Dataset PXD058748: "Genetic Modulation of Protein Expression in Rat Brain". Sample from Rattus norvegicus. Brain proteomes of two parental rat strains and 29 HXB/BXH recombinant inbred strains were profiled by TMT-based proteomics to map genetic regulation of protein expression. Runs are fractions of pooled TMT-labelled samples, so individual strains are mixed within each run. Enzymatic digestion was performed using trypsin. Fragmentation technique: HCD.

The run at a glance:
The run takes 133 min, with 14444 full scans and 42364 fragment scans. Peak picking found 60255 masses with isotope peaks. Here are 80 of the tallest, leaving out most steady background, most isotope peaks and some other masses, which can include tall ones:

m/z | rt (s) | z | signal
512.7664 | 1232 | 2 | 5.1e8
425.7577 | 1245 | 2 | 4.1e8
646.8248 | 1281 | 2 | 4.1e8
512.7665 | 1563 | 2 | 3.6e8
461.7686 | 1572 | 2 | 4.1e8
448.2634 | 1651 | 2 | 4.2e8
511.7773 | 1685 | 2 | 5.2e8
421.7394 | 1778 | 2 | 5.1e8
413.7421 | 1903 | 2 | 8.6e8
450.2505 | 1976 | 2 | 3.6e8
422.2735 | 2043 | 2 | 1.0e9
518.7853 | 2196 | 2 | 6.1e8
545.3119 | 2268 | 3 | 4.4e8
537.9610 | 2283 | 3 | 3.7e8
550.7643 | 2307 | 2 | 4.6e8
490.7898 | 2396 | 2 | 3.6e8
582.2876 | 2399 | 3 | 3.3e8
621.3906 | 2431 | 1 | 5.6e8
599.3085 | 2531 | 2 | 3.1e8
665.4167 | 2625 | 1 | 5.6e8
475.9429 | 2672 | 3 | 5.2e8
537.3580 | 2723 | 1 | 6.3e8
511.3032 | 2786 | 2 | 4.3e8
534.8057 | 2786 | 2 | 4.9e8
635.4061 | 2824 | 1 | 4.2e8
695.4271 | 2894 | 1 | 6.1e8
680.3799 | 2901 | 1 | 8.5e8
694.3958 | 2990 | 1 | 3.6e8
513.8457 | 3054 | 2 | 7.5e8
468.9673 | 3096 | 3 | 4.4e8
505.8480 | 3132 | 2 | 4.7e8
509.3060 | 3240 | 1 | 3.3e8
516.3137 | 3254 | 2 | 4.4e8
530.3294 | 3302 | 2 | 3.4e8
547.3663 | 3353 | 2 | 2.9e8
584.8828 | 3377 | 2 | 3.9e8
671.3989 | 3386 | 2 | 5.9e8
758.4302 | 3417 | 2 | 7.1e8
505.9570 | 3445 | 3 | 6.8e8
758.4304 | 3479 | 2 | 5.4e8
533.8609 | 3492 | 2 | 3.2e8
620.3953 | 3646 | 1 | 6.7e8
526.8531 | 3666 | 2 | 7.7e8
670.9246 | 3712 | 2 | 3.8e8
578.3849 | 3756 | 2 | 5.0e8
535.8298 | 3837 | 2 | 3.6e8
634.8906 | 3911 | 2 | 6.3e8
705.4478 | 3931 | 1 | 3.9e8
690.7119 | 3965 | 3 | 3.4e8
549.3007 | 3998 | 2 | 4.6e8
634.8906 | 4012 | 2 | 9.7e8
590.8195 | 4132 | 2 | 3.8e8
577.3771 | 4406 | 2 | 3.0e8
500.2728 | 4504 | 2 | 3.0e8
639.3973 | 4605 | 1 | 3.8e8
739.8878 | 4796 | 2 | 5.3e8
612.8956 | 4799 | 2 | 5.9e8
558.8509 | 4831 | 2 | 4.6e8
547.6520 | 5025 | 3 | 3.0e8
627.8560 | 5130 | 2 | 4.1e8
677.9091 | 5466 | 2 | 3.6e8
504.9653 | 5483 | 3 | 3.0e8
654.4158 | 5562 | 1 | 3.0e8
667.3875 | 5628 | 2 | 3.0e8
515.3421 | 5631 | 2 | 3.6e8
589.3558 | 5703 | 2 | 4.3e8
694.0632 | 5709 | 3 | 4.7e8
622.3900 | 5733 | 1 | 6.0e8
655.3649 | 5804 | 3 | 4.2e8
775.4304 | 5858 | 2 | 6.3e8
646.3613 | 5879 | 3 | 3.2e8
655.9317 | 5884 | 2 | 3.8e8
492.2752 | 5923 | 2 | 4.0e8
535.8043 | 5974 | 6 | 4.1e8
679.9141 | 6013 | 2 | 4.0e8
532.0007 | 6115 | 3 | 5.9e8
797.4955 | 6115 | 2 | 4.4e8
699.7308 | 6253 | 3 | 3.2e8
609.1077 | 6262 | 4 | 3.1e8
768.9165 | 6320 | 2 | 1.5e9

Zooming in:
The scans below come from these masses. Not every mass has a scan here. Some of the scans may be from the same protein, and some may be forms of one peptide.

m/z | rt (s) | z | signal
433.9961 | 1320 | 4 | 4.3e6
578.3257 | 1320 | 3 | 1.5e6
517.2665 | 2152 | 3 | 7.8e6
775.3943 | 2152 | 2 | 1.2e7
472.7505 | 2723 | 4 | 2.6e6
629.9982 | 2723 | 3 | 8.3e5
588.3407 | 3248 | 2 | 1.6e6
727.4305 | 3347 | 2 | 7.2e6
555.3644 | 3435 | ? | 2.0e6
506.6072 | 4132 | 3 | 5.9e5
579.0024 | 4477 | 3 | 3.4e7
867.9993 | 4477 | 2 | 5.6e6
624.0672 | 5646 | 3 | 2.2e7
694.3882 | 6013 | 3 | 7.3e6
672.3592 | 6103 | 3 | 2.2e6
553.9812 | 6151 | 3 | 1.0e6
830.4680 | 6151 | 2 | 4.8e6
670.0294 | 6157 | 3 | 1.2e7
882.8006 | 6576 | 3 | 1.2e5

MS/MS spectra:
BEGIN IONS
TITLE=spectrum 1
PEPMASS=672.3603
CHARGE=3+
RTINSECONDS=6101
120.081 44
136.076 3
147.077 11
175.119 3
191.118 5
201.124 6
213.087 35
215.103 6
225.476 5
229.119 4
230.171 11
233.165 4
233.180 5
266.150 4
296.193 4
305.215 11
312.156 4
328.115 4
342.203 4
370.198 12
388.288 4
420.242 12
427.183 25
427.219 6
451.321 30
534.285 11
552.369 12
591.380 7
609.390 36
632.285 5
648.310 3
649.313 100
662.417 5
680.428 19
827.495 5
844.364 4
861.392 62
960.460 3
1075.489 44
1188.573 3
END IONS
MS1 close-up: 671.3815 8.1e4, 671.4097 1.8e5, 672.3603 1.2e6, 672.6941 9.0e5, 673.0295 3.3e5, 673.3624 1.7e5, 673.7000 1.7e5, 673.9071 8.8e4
Assignments: 451.32: y1 +K[TMTpro]; 552.37: y2 +T; 609.39: y3 +G; 680.43: y4 +A; 827.50: y5 +F; 420.24: b1 +[TMTpro]-D; 534.29: b2 +N; 649.31: b3 +D; 861.39: b5 +PD; 960.46: b6 +V; 1075.49: b7 +D; 1188.57: b8 +L; 591.38: y3-H2O; 296.19: y3-H2O++; 662.42: y4-H2O; 632.29: b3-NH3; 844.36: b5-NH3; 201.12: internal-DL-CO; 213.09: internal-DP; 215.10: internal-DV; 229.12: internal-DL; 312.16: internal-PDV; 328.12: internal-DPD; 427.18: internal-DPDV; 120.08: imm. F; 305.22: intact tag
Hits:
* [TMTpro]-DNDPDVDLFAGTK[TMTpro]: 99%
From: WASH complex subunit 2 (Washc2, Q80X08)

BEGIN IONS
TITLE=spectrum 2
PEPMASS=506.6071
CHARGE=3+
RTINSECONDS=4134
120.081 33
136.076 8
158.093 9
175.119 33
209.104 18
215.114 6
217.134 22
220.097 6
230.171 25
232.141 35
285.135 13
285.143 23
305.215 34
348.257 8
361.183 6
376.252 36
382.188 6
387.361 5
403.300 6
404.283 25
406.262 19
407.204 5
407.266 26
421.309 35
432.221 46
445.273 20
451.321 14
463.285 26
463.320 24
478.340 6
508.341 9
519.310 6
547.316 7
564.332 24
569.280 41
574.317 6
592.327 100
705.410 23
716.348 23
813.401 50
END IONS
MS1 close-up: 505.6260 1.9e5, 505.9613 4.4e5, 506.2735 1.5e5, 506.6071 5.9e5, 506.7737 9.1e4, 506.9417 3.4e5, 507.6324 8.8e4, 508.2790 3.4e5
Assignments: 175.12: y1 +R; 232.14: y2 +G; 361.18: y3 +E; 432.22: y4 +A; 569.28: y5 +H; 285.14: y5++; 716.35: y6 +F; 813.40: y7 +P; 407.20: y7++; 376.25: b1 +[TMTpro]-A; 463.29: b2 +S; 592.33: b3 +E; 705.41: b4 +I; 158.09: y1-NH3; 215.11: y2-NH3; 445.27: b2-H2O; 574.32: b3-H2O; 348.26: a1; 564.33: a3; 209.10: internal-HA; 285.14: internal-FH; 382.19: internal-PFH; 120.08: imm. F; 305.22: intact tag
Hits:
* [TMTpro]-ASEIPFHAEGR: 99%
From: LOC361985 protein (Ns5atp4, Q4KMA3)

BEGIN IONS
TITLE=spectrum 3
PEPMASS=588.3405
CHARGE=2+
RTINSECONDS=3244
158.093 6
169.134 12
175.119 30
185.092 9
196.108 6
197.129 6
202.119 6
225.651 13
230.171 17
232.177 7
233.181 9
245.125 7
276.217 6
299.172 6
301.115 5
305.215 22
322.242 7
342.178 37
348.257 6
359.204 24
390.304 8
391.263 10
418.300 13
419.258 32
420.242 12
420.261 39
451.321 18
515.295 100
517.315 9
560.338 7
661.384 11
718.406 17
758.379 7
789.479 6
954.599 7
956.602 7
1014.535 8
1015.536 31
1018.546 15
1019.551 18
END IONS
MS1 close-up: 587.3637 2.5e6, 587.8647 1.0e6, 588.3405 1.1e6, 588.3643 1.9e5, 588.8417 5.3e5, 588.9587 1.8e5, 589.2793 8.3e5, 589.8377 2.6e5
Assignments: 175.12: y1 +R; 359.20: y3 +PS; 515.30: y5 +GV; 758.38: y7 +QD; 418.30: b1 +[TMTpro]-L; 661.38: b3 +QD; 718.41: b4 +G; 158.09: y1-NH3; 245.13: y2-NH3; 342.18: y3-NH3; 390.30: a1; 169.13: internal-VP-CO; 185.09: internal-PS; 197.13: internal-VP; 301.12: internal-QDG; 305.22: intact tag
Hits:
* [TMTpro]-LQDGVPSR: 90%
From: Ig-like domain-containing protein (ENSRNOG00000068268, M0R628)

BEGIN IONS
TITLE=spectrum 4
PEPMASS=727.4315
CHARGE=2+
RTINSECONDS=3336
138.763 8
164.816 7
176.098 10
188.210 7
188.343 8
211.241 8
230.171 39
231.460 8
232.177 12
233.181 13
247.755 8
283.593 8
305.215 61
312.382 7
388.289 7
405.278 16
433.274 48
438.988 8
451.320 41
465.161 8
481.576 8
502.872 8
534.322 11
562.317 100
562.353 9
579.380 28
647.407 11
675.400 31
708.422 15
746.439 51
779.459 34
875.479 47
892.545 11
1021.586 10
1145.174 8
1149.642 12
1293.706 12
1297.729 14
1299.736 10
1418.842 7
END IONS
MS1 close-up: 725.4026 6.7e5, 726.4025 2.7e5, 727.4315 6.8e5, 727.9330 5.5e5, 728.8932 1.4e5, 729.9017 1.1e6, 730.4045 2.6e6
Assignments: 451.32: y1 +K[TMTpro]; 579.38: y2 +Q; 708.42: y3 +E; 779.46: y4 +A; 892.55: y5 +L; 1021.59: y6 +E; 433.27: b1 +[TMTpro]-Q; 562.32: b2 +E; 675.40: b3 +L; 746.44: b4 +A; 875.48: b5 +E; 562.35: y2-NH3; 405.28: a1; 534.32: a2; 647.41: a3; 305.22: intact tag
Hits:
* [TMTpro]-QELAEQK[TMTpro]: 65%
* [TMTpro]-QEIAEQK[TMTpro]: 25%
From: Spectrin repeat containing nuclear envelope protein 1 (Syne1, A0ABK0LEP2)

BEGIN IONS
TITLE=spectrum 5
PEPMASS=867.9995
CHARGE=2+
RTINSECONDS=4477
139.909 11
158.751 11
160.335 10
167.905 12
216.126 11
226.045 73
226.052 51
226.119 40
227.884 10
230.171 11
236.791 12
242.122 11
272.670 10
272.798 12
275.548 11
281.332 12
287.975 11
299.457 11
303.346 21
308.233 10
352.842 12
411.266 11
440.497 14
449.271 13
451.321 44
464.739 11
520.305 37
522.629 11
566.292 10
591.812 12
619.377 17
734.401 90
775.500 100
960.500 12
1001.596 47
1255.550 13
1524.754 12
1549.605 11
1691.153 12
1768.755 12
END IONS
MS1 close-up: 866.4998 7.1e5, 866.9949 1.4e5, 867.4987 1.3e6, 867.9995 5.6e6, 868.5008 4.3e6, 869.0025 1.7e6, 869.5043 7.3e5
Assignments: 451.32: y1 +K[TMTpro]; 775.50: y4 +PQV; 1001.60: y6 +PE; 449.27: b2 +[TMTpro]-GS; 520.31: b3 +A; 619.38: b4 +V; 734.40: b5 +D; 960.50: b7 +PE; 226.12: internal-PQ
Hits:
* [TMTpro]-GSAVDPEPQVK[TMTpro]: 99%
From: Heterochromatin protein 1-binding protein 3 (Hp1bp3, Q6P747)

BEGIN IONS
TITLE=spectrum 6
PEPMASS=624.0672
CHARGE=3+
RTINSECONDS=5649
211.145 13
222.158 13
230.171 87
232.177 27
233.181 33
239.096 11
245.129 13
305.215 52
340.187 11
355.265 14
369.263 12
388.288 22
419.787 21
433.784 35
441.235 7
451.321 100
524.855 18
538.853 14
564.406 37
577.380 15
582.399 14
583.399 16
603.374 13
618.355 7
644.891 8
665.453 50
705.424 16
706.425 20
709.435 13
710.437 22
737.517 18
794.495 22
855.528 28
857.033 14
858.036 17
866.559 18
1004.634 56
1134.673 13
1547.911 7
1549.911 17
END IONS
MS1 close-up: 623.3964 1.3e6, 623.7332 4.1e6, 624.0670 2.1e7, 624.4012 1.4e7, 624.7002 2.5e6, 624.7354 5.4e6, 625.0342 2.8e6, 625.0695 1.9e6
Assignments: 451.32: y1 +K[TMTpro]; 564.41: y2 +L; 665.45: y3 +T; 794.50: y4 +E; 1004.63: y6 +PL; 737.52: b1 +[TMTpro]-K[TMTpro]; 369.26: b1++; 866.56: b2 +E; 433.78: b2++; 538.85: b4++ +PL; 603.37: b5++ +E; 710.44: b7++ +TL; 644.89: b6-H2O++; 211.15: internal-PL; 340.19: internal-EPL; 441.24: internal-PLET; 305.22: intact tag
Hits:
* [TMTpro]-K[TMTpro]EPLETLK[TMTpro]: 99%
From: Mitochondrial amidoxime reducing component 2 (Mtarc2, O88994)

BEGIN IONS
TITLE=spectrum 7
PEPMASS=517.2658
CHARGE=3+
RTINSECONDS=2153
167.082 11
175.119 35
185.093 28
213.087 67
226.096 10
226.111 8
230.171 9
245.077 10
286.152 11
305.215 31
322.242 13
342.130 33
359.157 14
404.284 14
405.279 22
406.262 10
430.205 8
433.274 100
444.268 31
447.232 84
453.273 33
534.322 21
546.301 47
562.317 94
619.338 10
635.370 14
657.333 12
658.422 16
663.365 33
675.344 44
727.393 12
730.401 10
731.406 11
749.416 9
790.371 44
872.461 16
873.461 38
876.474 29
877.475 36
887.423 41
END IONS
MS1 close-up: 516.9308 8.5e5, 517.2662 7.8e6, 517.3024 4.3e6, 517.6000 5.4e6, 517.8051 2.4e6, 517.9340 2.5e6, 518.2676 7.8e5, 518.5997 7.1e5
Assignments: 175.12: y1 +R; 447.23: y4 +GSQ; 546.30: y5 +V; 675.34: y6 +E; 790.37: y7 +D; 887.42: y8 +P; 433.27: b1 +[TMTpro]-Q; 562.32: b2 +E; 663.37: b3 +T; 286.15: y2-NH3; 430.21: y4-NH3; 657.33: y6-H2O; 405.28: a1; 534.32: a2; 635.37: a3; 185.09: internal-PD-CO; 213.09: internal-PD; 245.08: internal-DE; 342.13: internal-PDE; 305.22: intact tag
Hits:
* [TMTpro]-QETPDEVGSQR: 99%
From: Protein kinase C epsilon type (Prkce, P09216)

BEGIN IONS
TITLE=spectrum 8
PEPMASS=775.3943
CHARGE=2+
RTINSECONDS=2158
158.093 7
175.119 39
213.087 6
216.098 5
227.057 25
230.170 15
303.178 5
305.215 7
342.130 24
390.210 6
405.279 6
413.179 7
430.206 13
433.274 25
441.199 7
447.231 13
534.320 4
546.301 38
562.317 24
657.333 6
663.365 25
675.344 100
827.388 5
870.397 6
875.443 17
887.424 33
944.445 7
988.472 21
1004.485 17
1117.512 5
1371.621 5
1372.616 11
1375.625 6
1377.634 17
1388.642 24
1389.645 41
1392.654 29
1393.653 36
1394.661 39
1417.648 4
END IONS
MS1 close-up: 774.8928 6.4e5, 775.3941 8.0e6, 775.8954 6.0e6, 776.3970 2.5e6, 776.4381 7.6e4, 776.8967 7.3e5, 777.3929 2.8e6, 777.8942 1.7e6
The same neutral mass as scan 7, in a different charge state and at about the same time. Recurring here: that scan's b1, b2, b3, y1, y4, y5, y6 and y8.
Assignments: 175.12: y1 +R; 303.18: y2 +Q; 390.21: y3 +S; 447.23: y4 +G; 546.30: y5 +V; 675.34: y6 +E; 887.42: y8 +PD; 988.47: y9 +T; 1117.51: y10 +E; 433.27: b1 +[TMTpro]-Q; 562.32: b2 +E; 663.37: b3 +T; 875.44: b5 +PD; 1004.49: b6 +E; 158.09: y1-NH3; 430.21: y4-NH3; 657.33: y6-H2O; 870.40: y8-NH3; 405.28: a1; 534.32: a2; 213.09: internal-PD; 216.10: internal-SQ; 342.13: internal-PDE; 441.20: internal-PDEV; 305.22: intact tag
Hits:
* [TMTpro]-QETPDEVGSQR: 99%
From: Protein kinase C epsilon type (Prkce, P09216)

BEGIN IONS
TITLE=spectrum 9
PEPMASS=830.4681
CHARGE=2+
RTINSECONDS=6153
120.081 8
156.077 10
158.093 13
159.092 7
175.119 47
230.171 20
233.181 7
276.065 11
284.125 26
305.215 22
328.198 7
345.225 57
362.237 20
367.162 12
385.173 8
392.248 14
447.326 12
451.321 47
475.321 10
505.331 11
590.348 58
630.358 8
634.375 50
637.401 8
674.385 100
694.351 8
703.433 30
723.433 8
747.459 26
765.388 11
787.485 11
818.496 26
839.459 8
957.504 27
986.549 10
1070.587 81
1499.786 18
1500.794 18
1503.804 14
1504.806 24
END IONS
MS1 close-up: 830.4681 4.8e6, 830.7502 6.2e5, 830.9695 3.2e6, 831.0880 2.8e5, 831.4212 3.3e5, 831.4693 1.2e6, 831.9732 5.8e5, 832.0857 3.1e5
Assignments: 175.12: y1 +R; 345.23: y3 +GL; 674.39: y6 +TVE; 957.50: y9 +PAD; 1070.59: y10 +L; 362.24: b1 +[TMTpro]-G; 475.32: b2 +I; 590.35: b3 +D; 703.43: b4 +L; 986.55: b7 +PAD; 158.09: y1-NH3; 328.20: y3-NH3; 447.33: a2; 284.13: internal-PAD; 385.17: internal-PADT; 305.22: intact tag
Hits:
* [TMTpro]-GIDLPADTVEGLR: 99%
From: Adenosine deaminase (Ada, Q920P6)

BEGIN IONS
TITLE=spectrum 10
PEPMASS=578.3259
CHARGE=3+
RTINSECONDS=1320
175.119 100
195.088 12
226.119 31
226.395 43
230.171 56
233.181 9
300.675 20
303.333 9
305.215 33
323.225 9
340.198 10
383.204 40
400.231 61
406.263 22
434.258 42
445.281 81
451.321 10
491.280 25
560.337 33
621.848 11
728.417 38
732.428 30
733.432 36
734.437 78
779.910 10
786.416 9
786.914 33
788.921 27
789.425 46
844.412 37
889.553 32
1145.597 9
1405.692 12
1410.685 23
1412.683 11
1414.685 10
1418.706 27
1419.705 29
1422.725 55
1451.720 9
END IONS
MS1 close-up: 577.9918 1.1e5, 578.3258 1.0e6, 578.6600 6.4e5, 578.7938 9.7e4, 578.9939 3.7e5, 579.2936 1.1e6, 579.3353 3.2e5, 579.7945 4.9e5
Assignments: 175.12: y1 +R; 400.23: y3 +PQ; 889.55: y5 +GK[TMTpro]; 445.28: y5++; 621.85: y8++ +HTD; 434.26: b1 +[TMTpro]-E; 491.28: b2 +G; 844.41: b5 +HTD; 383.20: y3-NH3; 406.26: a1; 305.22: intact tag
Hits:
* [TMTpro]-EGHTDGK[TMTpro]PQR: 98%
From: WASH complex subunit 2 (Washc2, Q80X08)

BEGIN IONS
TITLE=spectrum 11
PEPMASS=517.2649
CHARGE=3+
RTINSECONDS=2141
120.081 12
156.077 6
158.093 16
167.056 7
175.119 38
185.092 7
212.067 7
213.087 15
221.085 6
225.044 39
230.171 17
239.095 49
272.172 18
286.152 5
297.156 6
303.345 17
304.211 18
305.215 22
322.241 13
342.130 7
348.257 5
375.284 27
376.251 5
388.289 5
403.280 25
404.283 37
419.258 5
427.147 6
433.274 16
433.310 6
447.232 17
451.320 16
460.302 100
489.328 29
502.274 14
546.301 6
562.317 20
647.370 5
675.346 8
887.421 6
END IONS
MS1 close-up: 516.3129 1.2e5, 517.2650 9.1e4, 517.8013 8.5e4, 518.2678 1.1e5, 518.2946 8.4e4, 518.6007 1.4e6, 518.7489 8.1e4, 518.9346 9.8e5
Same neutral mass as scan 8, in a different charge state and at about the same time. The peaks in common include scan 8's b1, b2, y1, y4, y5, y6 and y8.
Assignments: 175.12: y1 +R; 447.23: y4 +GSQ; 546.30: y5 +V; 675.35: y6 +E; 887.42: y8 +PD; 433.27: b1 +[TMTpro]-Q; 562.32: b2 +E; 158.09: y1-NH3; 286.15: y2-NH3; 305.22: intact tag
Hits:
* [TMTpro]-QETPDEVGSQR: 99%
From: Protein kinase C epsilon type (Prkce, P09216)

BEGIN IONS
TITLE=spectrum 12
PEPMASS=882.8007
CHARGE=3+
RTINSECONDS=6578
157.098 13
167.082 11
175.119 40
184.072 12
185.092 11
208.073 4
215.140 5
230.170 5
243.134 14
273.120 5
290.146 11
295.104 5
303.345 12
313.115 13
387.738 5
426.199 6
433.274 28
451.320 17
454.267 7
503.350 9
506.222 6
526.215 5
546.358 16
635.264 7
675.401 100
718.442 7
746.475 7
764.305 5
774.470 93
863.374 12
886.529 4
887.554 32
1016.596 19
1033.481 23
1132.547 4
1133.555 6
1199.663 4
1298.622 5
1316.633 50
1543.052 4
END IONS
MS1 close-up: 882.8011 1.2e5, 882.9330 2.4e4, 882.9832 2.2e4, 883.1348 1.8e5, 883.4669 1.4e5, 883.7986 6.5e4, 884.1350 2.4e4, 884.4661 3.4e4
Assignments: 175.12: y1 +R; 290.15: y2 +D; 506.22: y4 +SE; 635.26: y5 +E; 764.31: y6 +E; 863.37: y7 +V; 1033.48: y9 +GL; 1132.55: y10 +V; 1316.63: y12 +PS; 433.27: b1 +[TMTpro]-Q; 546.36: b2 +L; 675.40: b3 +E; 774.47: b4 +V; 887.55: b5 +I; 1016.60: b6 +E; 273.12: y2-NH3; 1298.62: y12-H2O; 1199.66: b8-H2O; 746.48: a4; 157.10: internal-VG; 167.08: internal-PS-H2O; 185.09: internal-PS; 215.14: internal-LE-CO; 243.13: internal-LE; 454.27: internal-PSVGL; 1133.56: y10 isotope
Hits:
* [TMTpro]-QLEVIENSIPSVGLVEESEDR: 99%
From: Spectrin repeat containing nuclear envelope protein 1 (Syne1, A0ABK0LEP2)

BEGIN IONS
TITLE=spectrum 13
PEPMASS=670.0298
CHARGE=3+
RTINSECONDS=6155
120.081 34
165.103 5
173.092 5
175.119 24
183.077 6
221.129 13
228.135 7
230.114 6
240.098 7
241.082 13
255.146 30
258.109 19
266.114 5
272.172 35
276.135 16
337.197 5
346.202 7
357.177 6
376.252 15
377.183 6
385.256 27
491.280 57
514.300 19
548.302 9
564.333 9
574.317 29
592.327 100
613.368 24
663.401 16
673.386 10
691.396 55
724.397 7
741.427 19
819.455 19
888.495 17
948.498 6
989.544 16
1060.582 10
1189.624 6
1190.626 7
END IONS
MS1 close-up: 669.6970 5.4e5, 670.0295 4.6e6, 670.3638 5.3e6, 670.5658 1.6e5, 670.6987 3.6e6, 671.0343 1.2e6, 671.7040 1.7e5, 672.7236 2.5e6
Assignments: 175.12: y1 +R; 272.17: y2 +P; 385.26: y3 +L; 514.30: y4 +E; 613.37: y5 +V; 741.43: y6 +Q; 888.50: y7 +F; 989.54: y8 +T; 1060.58: y9 +A; 1189.62: y10 +E; 376.25: b1 +[TMTpro]-A; 491.28: b2 +D; 592.33: b3 +T; 691.40: b4 +V; 819.46: b5 +Q; 948.50: b6 +E; 255.15: y2-NH3; 724.40: y6-NH3; 574.32: b3-H2O; 673.39: b4-H2O; 564.33: a3; 663.40: a4; 173.09: internal-AT; 228.14: internal-VQ; 230.11: internal-QE-CO; 240.10: internal-QE-H2O; 258.11: internal-QE; 276.14: internal-FQ; 357.18: internal-VQE; 377.18: internal-TFQ; 120.08: imm. F; 1190.63: y10 isotope
Hits:
* [TMTpro]-ADTVQEATFQVELPR: 99%
From: Inter alpha-trypsin inhibitor, heavy chain 4 (Itih4, F7EYF5)

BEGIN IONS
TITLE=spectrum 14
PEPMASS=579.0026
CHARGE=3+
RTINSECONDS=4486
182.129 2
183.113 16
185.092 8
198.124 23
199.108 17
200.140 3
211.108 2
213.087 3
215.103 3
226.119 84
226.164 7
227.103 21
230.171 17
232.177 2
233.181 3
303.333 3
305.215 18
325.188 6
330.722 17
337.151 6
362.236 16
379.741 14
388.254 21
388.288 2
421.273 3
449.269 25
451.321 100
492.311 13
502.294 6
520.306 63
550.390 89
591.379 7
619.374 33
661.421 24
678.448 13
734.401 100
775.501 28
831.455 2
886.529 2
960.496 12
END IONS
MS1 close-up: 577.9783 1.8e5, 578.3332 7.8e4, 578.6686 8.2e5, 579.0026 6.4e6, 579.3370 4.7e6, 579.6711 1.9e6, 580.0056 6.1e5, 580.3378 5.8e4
The same neutral mass as scan 5, at another charge and at about the same time. Shared peaks include scan 5's b2, b3, b4, b5, b7, y1 and y4.
Assignments: 451.32: y1 +K[TMTpro]; 226.16: y1++; 550.39: y2 +V; 678.45: y3 +Q; 775.50: y4 +P; 388.25: y4++; 362.24: b1 +[TMTpro]-G; 449.27: b2 +S; 520.31: b3 +A; 619.37: b4 +V; 734.40: b5 +D; 831.46: b6 +P; 960.50: b7 +E; 661.42: y3-NH3; 379.74: y4-NH3++; 886.53: y5-H2O; 502.29: b3-H2O; 421.27: a2; 492.31: a3; 591.38: a4; 185.09: internal-DP-CO; 198.12: internal-PQ-CO; 199.11: internal-PE-CO; 213.09: internal-DP; 215.10: internal-VD; 226.12: internal-PQ; 227.10: internal-PE; 325.19: internal-PQV; 305.22: intact tag
Hits:
* [TMTpro]-GSAVDPEPQVK[TMTpro]: 99%
From: Heterochromatin protein 1-binding protein 3 (Hp1bp3, Q6P747)

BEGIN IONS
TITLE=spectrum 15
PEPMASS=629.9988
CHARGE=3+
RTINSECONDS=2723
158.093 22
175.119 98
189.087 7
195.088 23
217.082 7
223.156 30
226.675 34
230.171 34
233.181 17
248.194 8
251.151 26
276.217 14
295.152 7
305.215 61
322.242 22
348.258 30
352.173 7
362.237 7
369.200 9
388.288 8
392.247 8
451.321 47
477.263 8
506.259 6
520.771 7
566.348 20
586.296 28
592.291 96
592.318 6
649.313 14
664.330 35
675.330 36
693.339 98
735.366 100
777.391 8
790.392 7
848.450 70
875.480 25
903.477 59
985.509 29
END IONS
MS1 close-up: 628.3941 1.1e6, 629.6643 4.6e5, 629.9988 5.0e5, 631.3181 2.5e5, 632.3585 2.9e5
Assignments: 175.12: y1 +R; 369.20: y3 +GH; 506.26: y4 +H; 664.33: y6 +AS; 735.37: y7 +A; 848.45: y8 +L; 985.51: y9 +H; 362.24: b1 +[TMTpro]-G; 477.26: b2 +D; 592.29: b3 +D; 693.34: b4 +T; 790.39: b5 +P; 903.48: b6 +L; 520.77: b7++ +H; 158.09: y1-NH3; 295.15: y2-NH3; 352.17: y3-NH3; 675.33: b4-H2O; 875.48: a6; 189.09: internal-DT-CO; 195.09: internal-HG; 217.08: internal-DT; 223.16: internal-LH-CO; 251.15: internal-LH; 305.22: intact tag
Hits:
* [TMTpro]-GDDTPLHLAASHGHR: 99%
From: Scaffold protein ILK (Ilk, Q99J82)

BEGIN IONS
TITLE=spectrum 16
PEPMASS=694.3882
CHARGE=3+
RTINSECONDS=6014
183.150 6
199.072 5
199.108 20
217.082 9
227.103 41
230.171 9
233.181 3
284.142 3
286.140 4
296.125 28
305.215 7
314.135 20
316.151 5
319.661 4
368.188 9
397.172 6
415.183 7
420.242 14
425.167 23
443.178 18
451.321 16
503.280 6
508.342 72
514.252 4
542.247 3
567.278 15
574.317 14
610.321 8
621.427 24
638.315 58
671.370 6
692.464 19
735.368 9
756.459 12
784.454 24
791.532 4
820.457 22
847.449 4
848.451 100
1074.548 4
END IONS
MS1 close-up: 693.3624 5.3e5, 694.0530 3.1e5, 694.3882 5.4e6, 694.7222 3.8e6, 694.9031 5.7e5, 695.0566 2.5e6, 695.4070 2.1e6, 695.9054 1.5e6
Assignments: 451.32: y1 +K[TMTpro]; 508.34: y2 +G; 621.43: y3 +L; 692.46: y4 +A; 791.53: y5 +V; 420.24: b1 +[TMTpro]-D; 567.28: b2 +M[Oxidation]; 638.32: b3 +A; 735.37: b4 +P; 848.45: b5 +L; 1074.55: b7 +PE; 503.28: b2-CH4SO; 574.32: b3-CH4SO; 671.37: b4-CH4SO; 784.45: b5-CH4SO; 610.32: a3; 820.46: a5; 199.07: internal-ES-H2O; 199.11: internal-PE-CO; 217.08: internal-ES; 227.10: internal-PE; 296.13: internal-PES-H2O; 314.14: internal-PES; 316.15: internal-SEV; 443.18: internal-PESE; 542.25: internal-PESEV; 305.22: intact tag
Hits:
* [TMTpro]-DM[Oxidation]APLPESEVALGK[TMTpro]: 99%
From: Microtubule-associated protein 4 (Map4, Q5M7W5)

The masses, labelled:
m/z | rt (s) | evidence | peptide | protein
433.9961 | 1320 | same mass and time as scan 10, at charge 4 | [TMTpro]-EGHTDGK[TMTpro]PQR | Washc2
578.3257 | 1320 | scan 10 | [TMTpro]-EGHTDGK[TMTpro]PQR | Washc2
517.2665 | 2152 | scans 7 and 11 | [TMTpro]-QETPDEVGSQR | Prkce
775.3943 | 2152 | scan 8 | [TMTpro]-QETPDEVGSQR | Prkce
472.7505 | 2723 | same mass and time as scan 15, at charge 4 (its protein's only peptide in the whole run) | [TMTpro]-GDDTPLHLAASHGHR | Ilk (rests on one peptide)
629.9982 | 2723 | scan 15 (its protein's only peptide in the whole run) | [TMTpro]-GDDTPLHLAASHGHR | Ilk (rests on one peptide)
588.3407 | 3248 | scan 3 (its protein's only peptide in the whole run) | [TMTpro]-LQDGVPSR | Ig-like domain-containing protein (M0R628) (rests on one peptide)
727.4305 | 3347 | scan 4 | [TMTpro]-QELAEQK[TMTpro] (I or L uncertain) | Syne1
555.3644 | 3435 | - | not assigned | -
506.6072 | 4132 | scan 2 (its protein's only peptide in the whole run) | [TMTpro]-ASEIPFHAEGR | Ns5atp4 (rests on one peptide)
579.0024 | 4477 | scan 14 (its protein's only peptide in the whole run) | [TMTpro]-GSAVDPEPQVK[TMTpro] | Hp1bp3 (rests on one peptide)
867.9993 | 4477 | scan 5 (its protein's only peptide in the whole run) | [TMTpro]-GSAVDPEPQVK[TMTpro] | Hp1bp3 (rests on one peptide)
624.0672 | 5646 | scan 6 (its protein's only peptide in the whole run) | [TMTpro]-K[TMTpro]EPLETLK[TMTpro] | Mtarc2 (rests on one peptide)
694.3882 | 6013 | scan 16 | [TMTpro]-DM[Oxidation]APLPESEVALGK[TMTpro] | Map4
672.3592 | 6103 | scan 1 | [TMTpro]-DNDPDVDLFAGTK[TMTpro] | Washc2
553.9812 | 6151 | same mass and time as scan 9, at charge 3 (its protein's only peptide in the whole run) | [TMTpro]-GIDLPADTVEGLR | Ada (rests on one peptide)
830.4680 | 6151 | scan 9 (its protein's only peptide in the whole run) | [TMTpro]-GIDLPADTVEGLR | Ada (rests on one peptide)
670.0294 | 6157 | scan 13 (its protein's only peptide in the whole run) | [TMTpro]-ADTVQEATFQVELPR | Itih4 (rests on one peptide)
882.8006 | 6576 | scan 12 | [TMTpro]-QLEVIENSIPSVGLVEESEDR | Syne1

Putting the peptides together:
- Scans 1 and 10: 2 peptides of WASH complex subunit 2 (Washc2, Q80X08). These scans cover residues 302-311 and 847-859 of its 1328 residues.
- Scans 4 and 12: 2 peptides of Spectrin repeat containing nuclear envelope protein 1 (Syne1, A0ABK0LEP2). These scans cover residues 6242-6248 and 6707-6727 of its 8820 residues.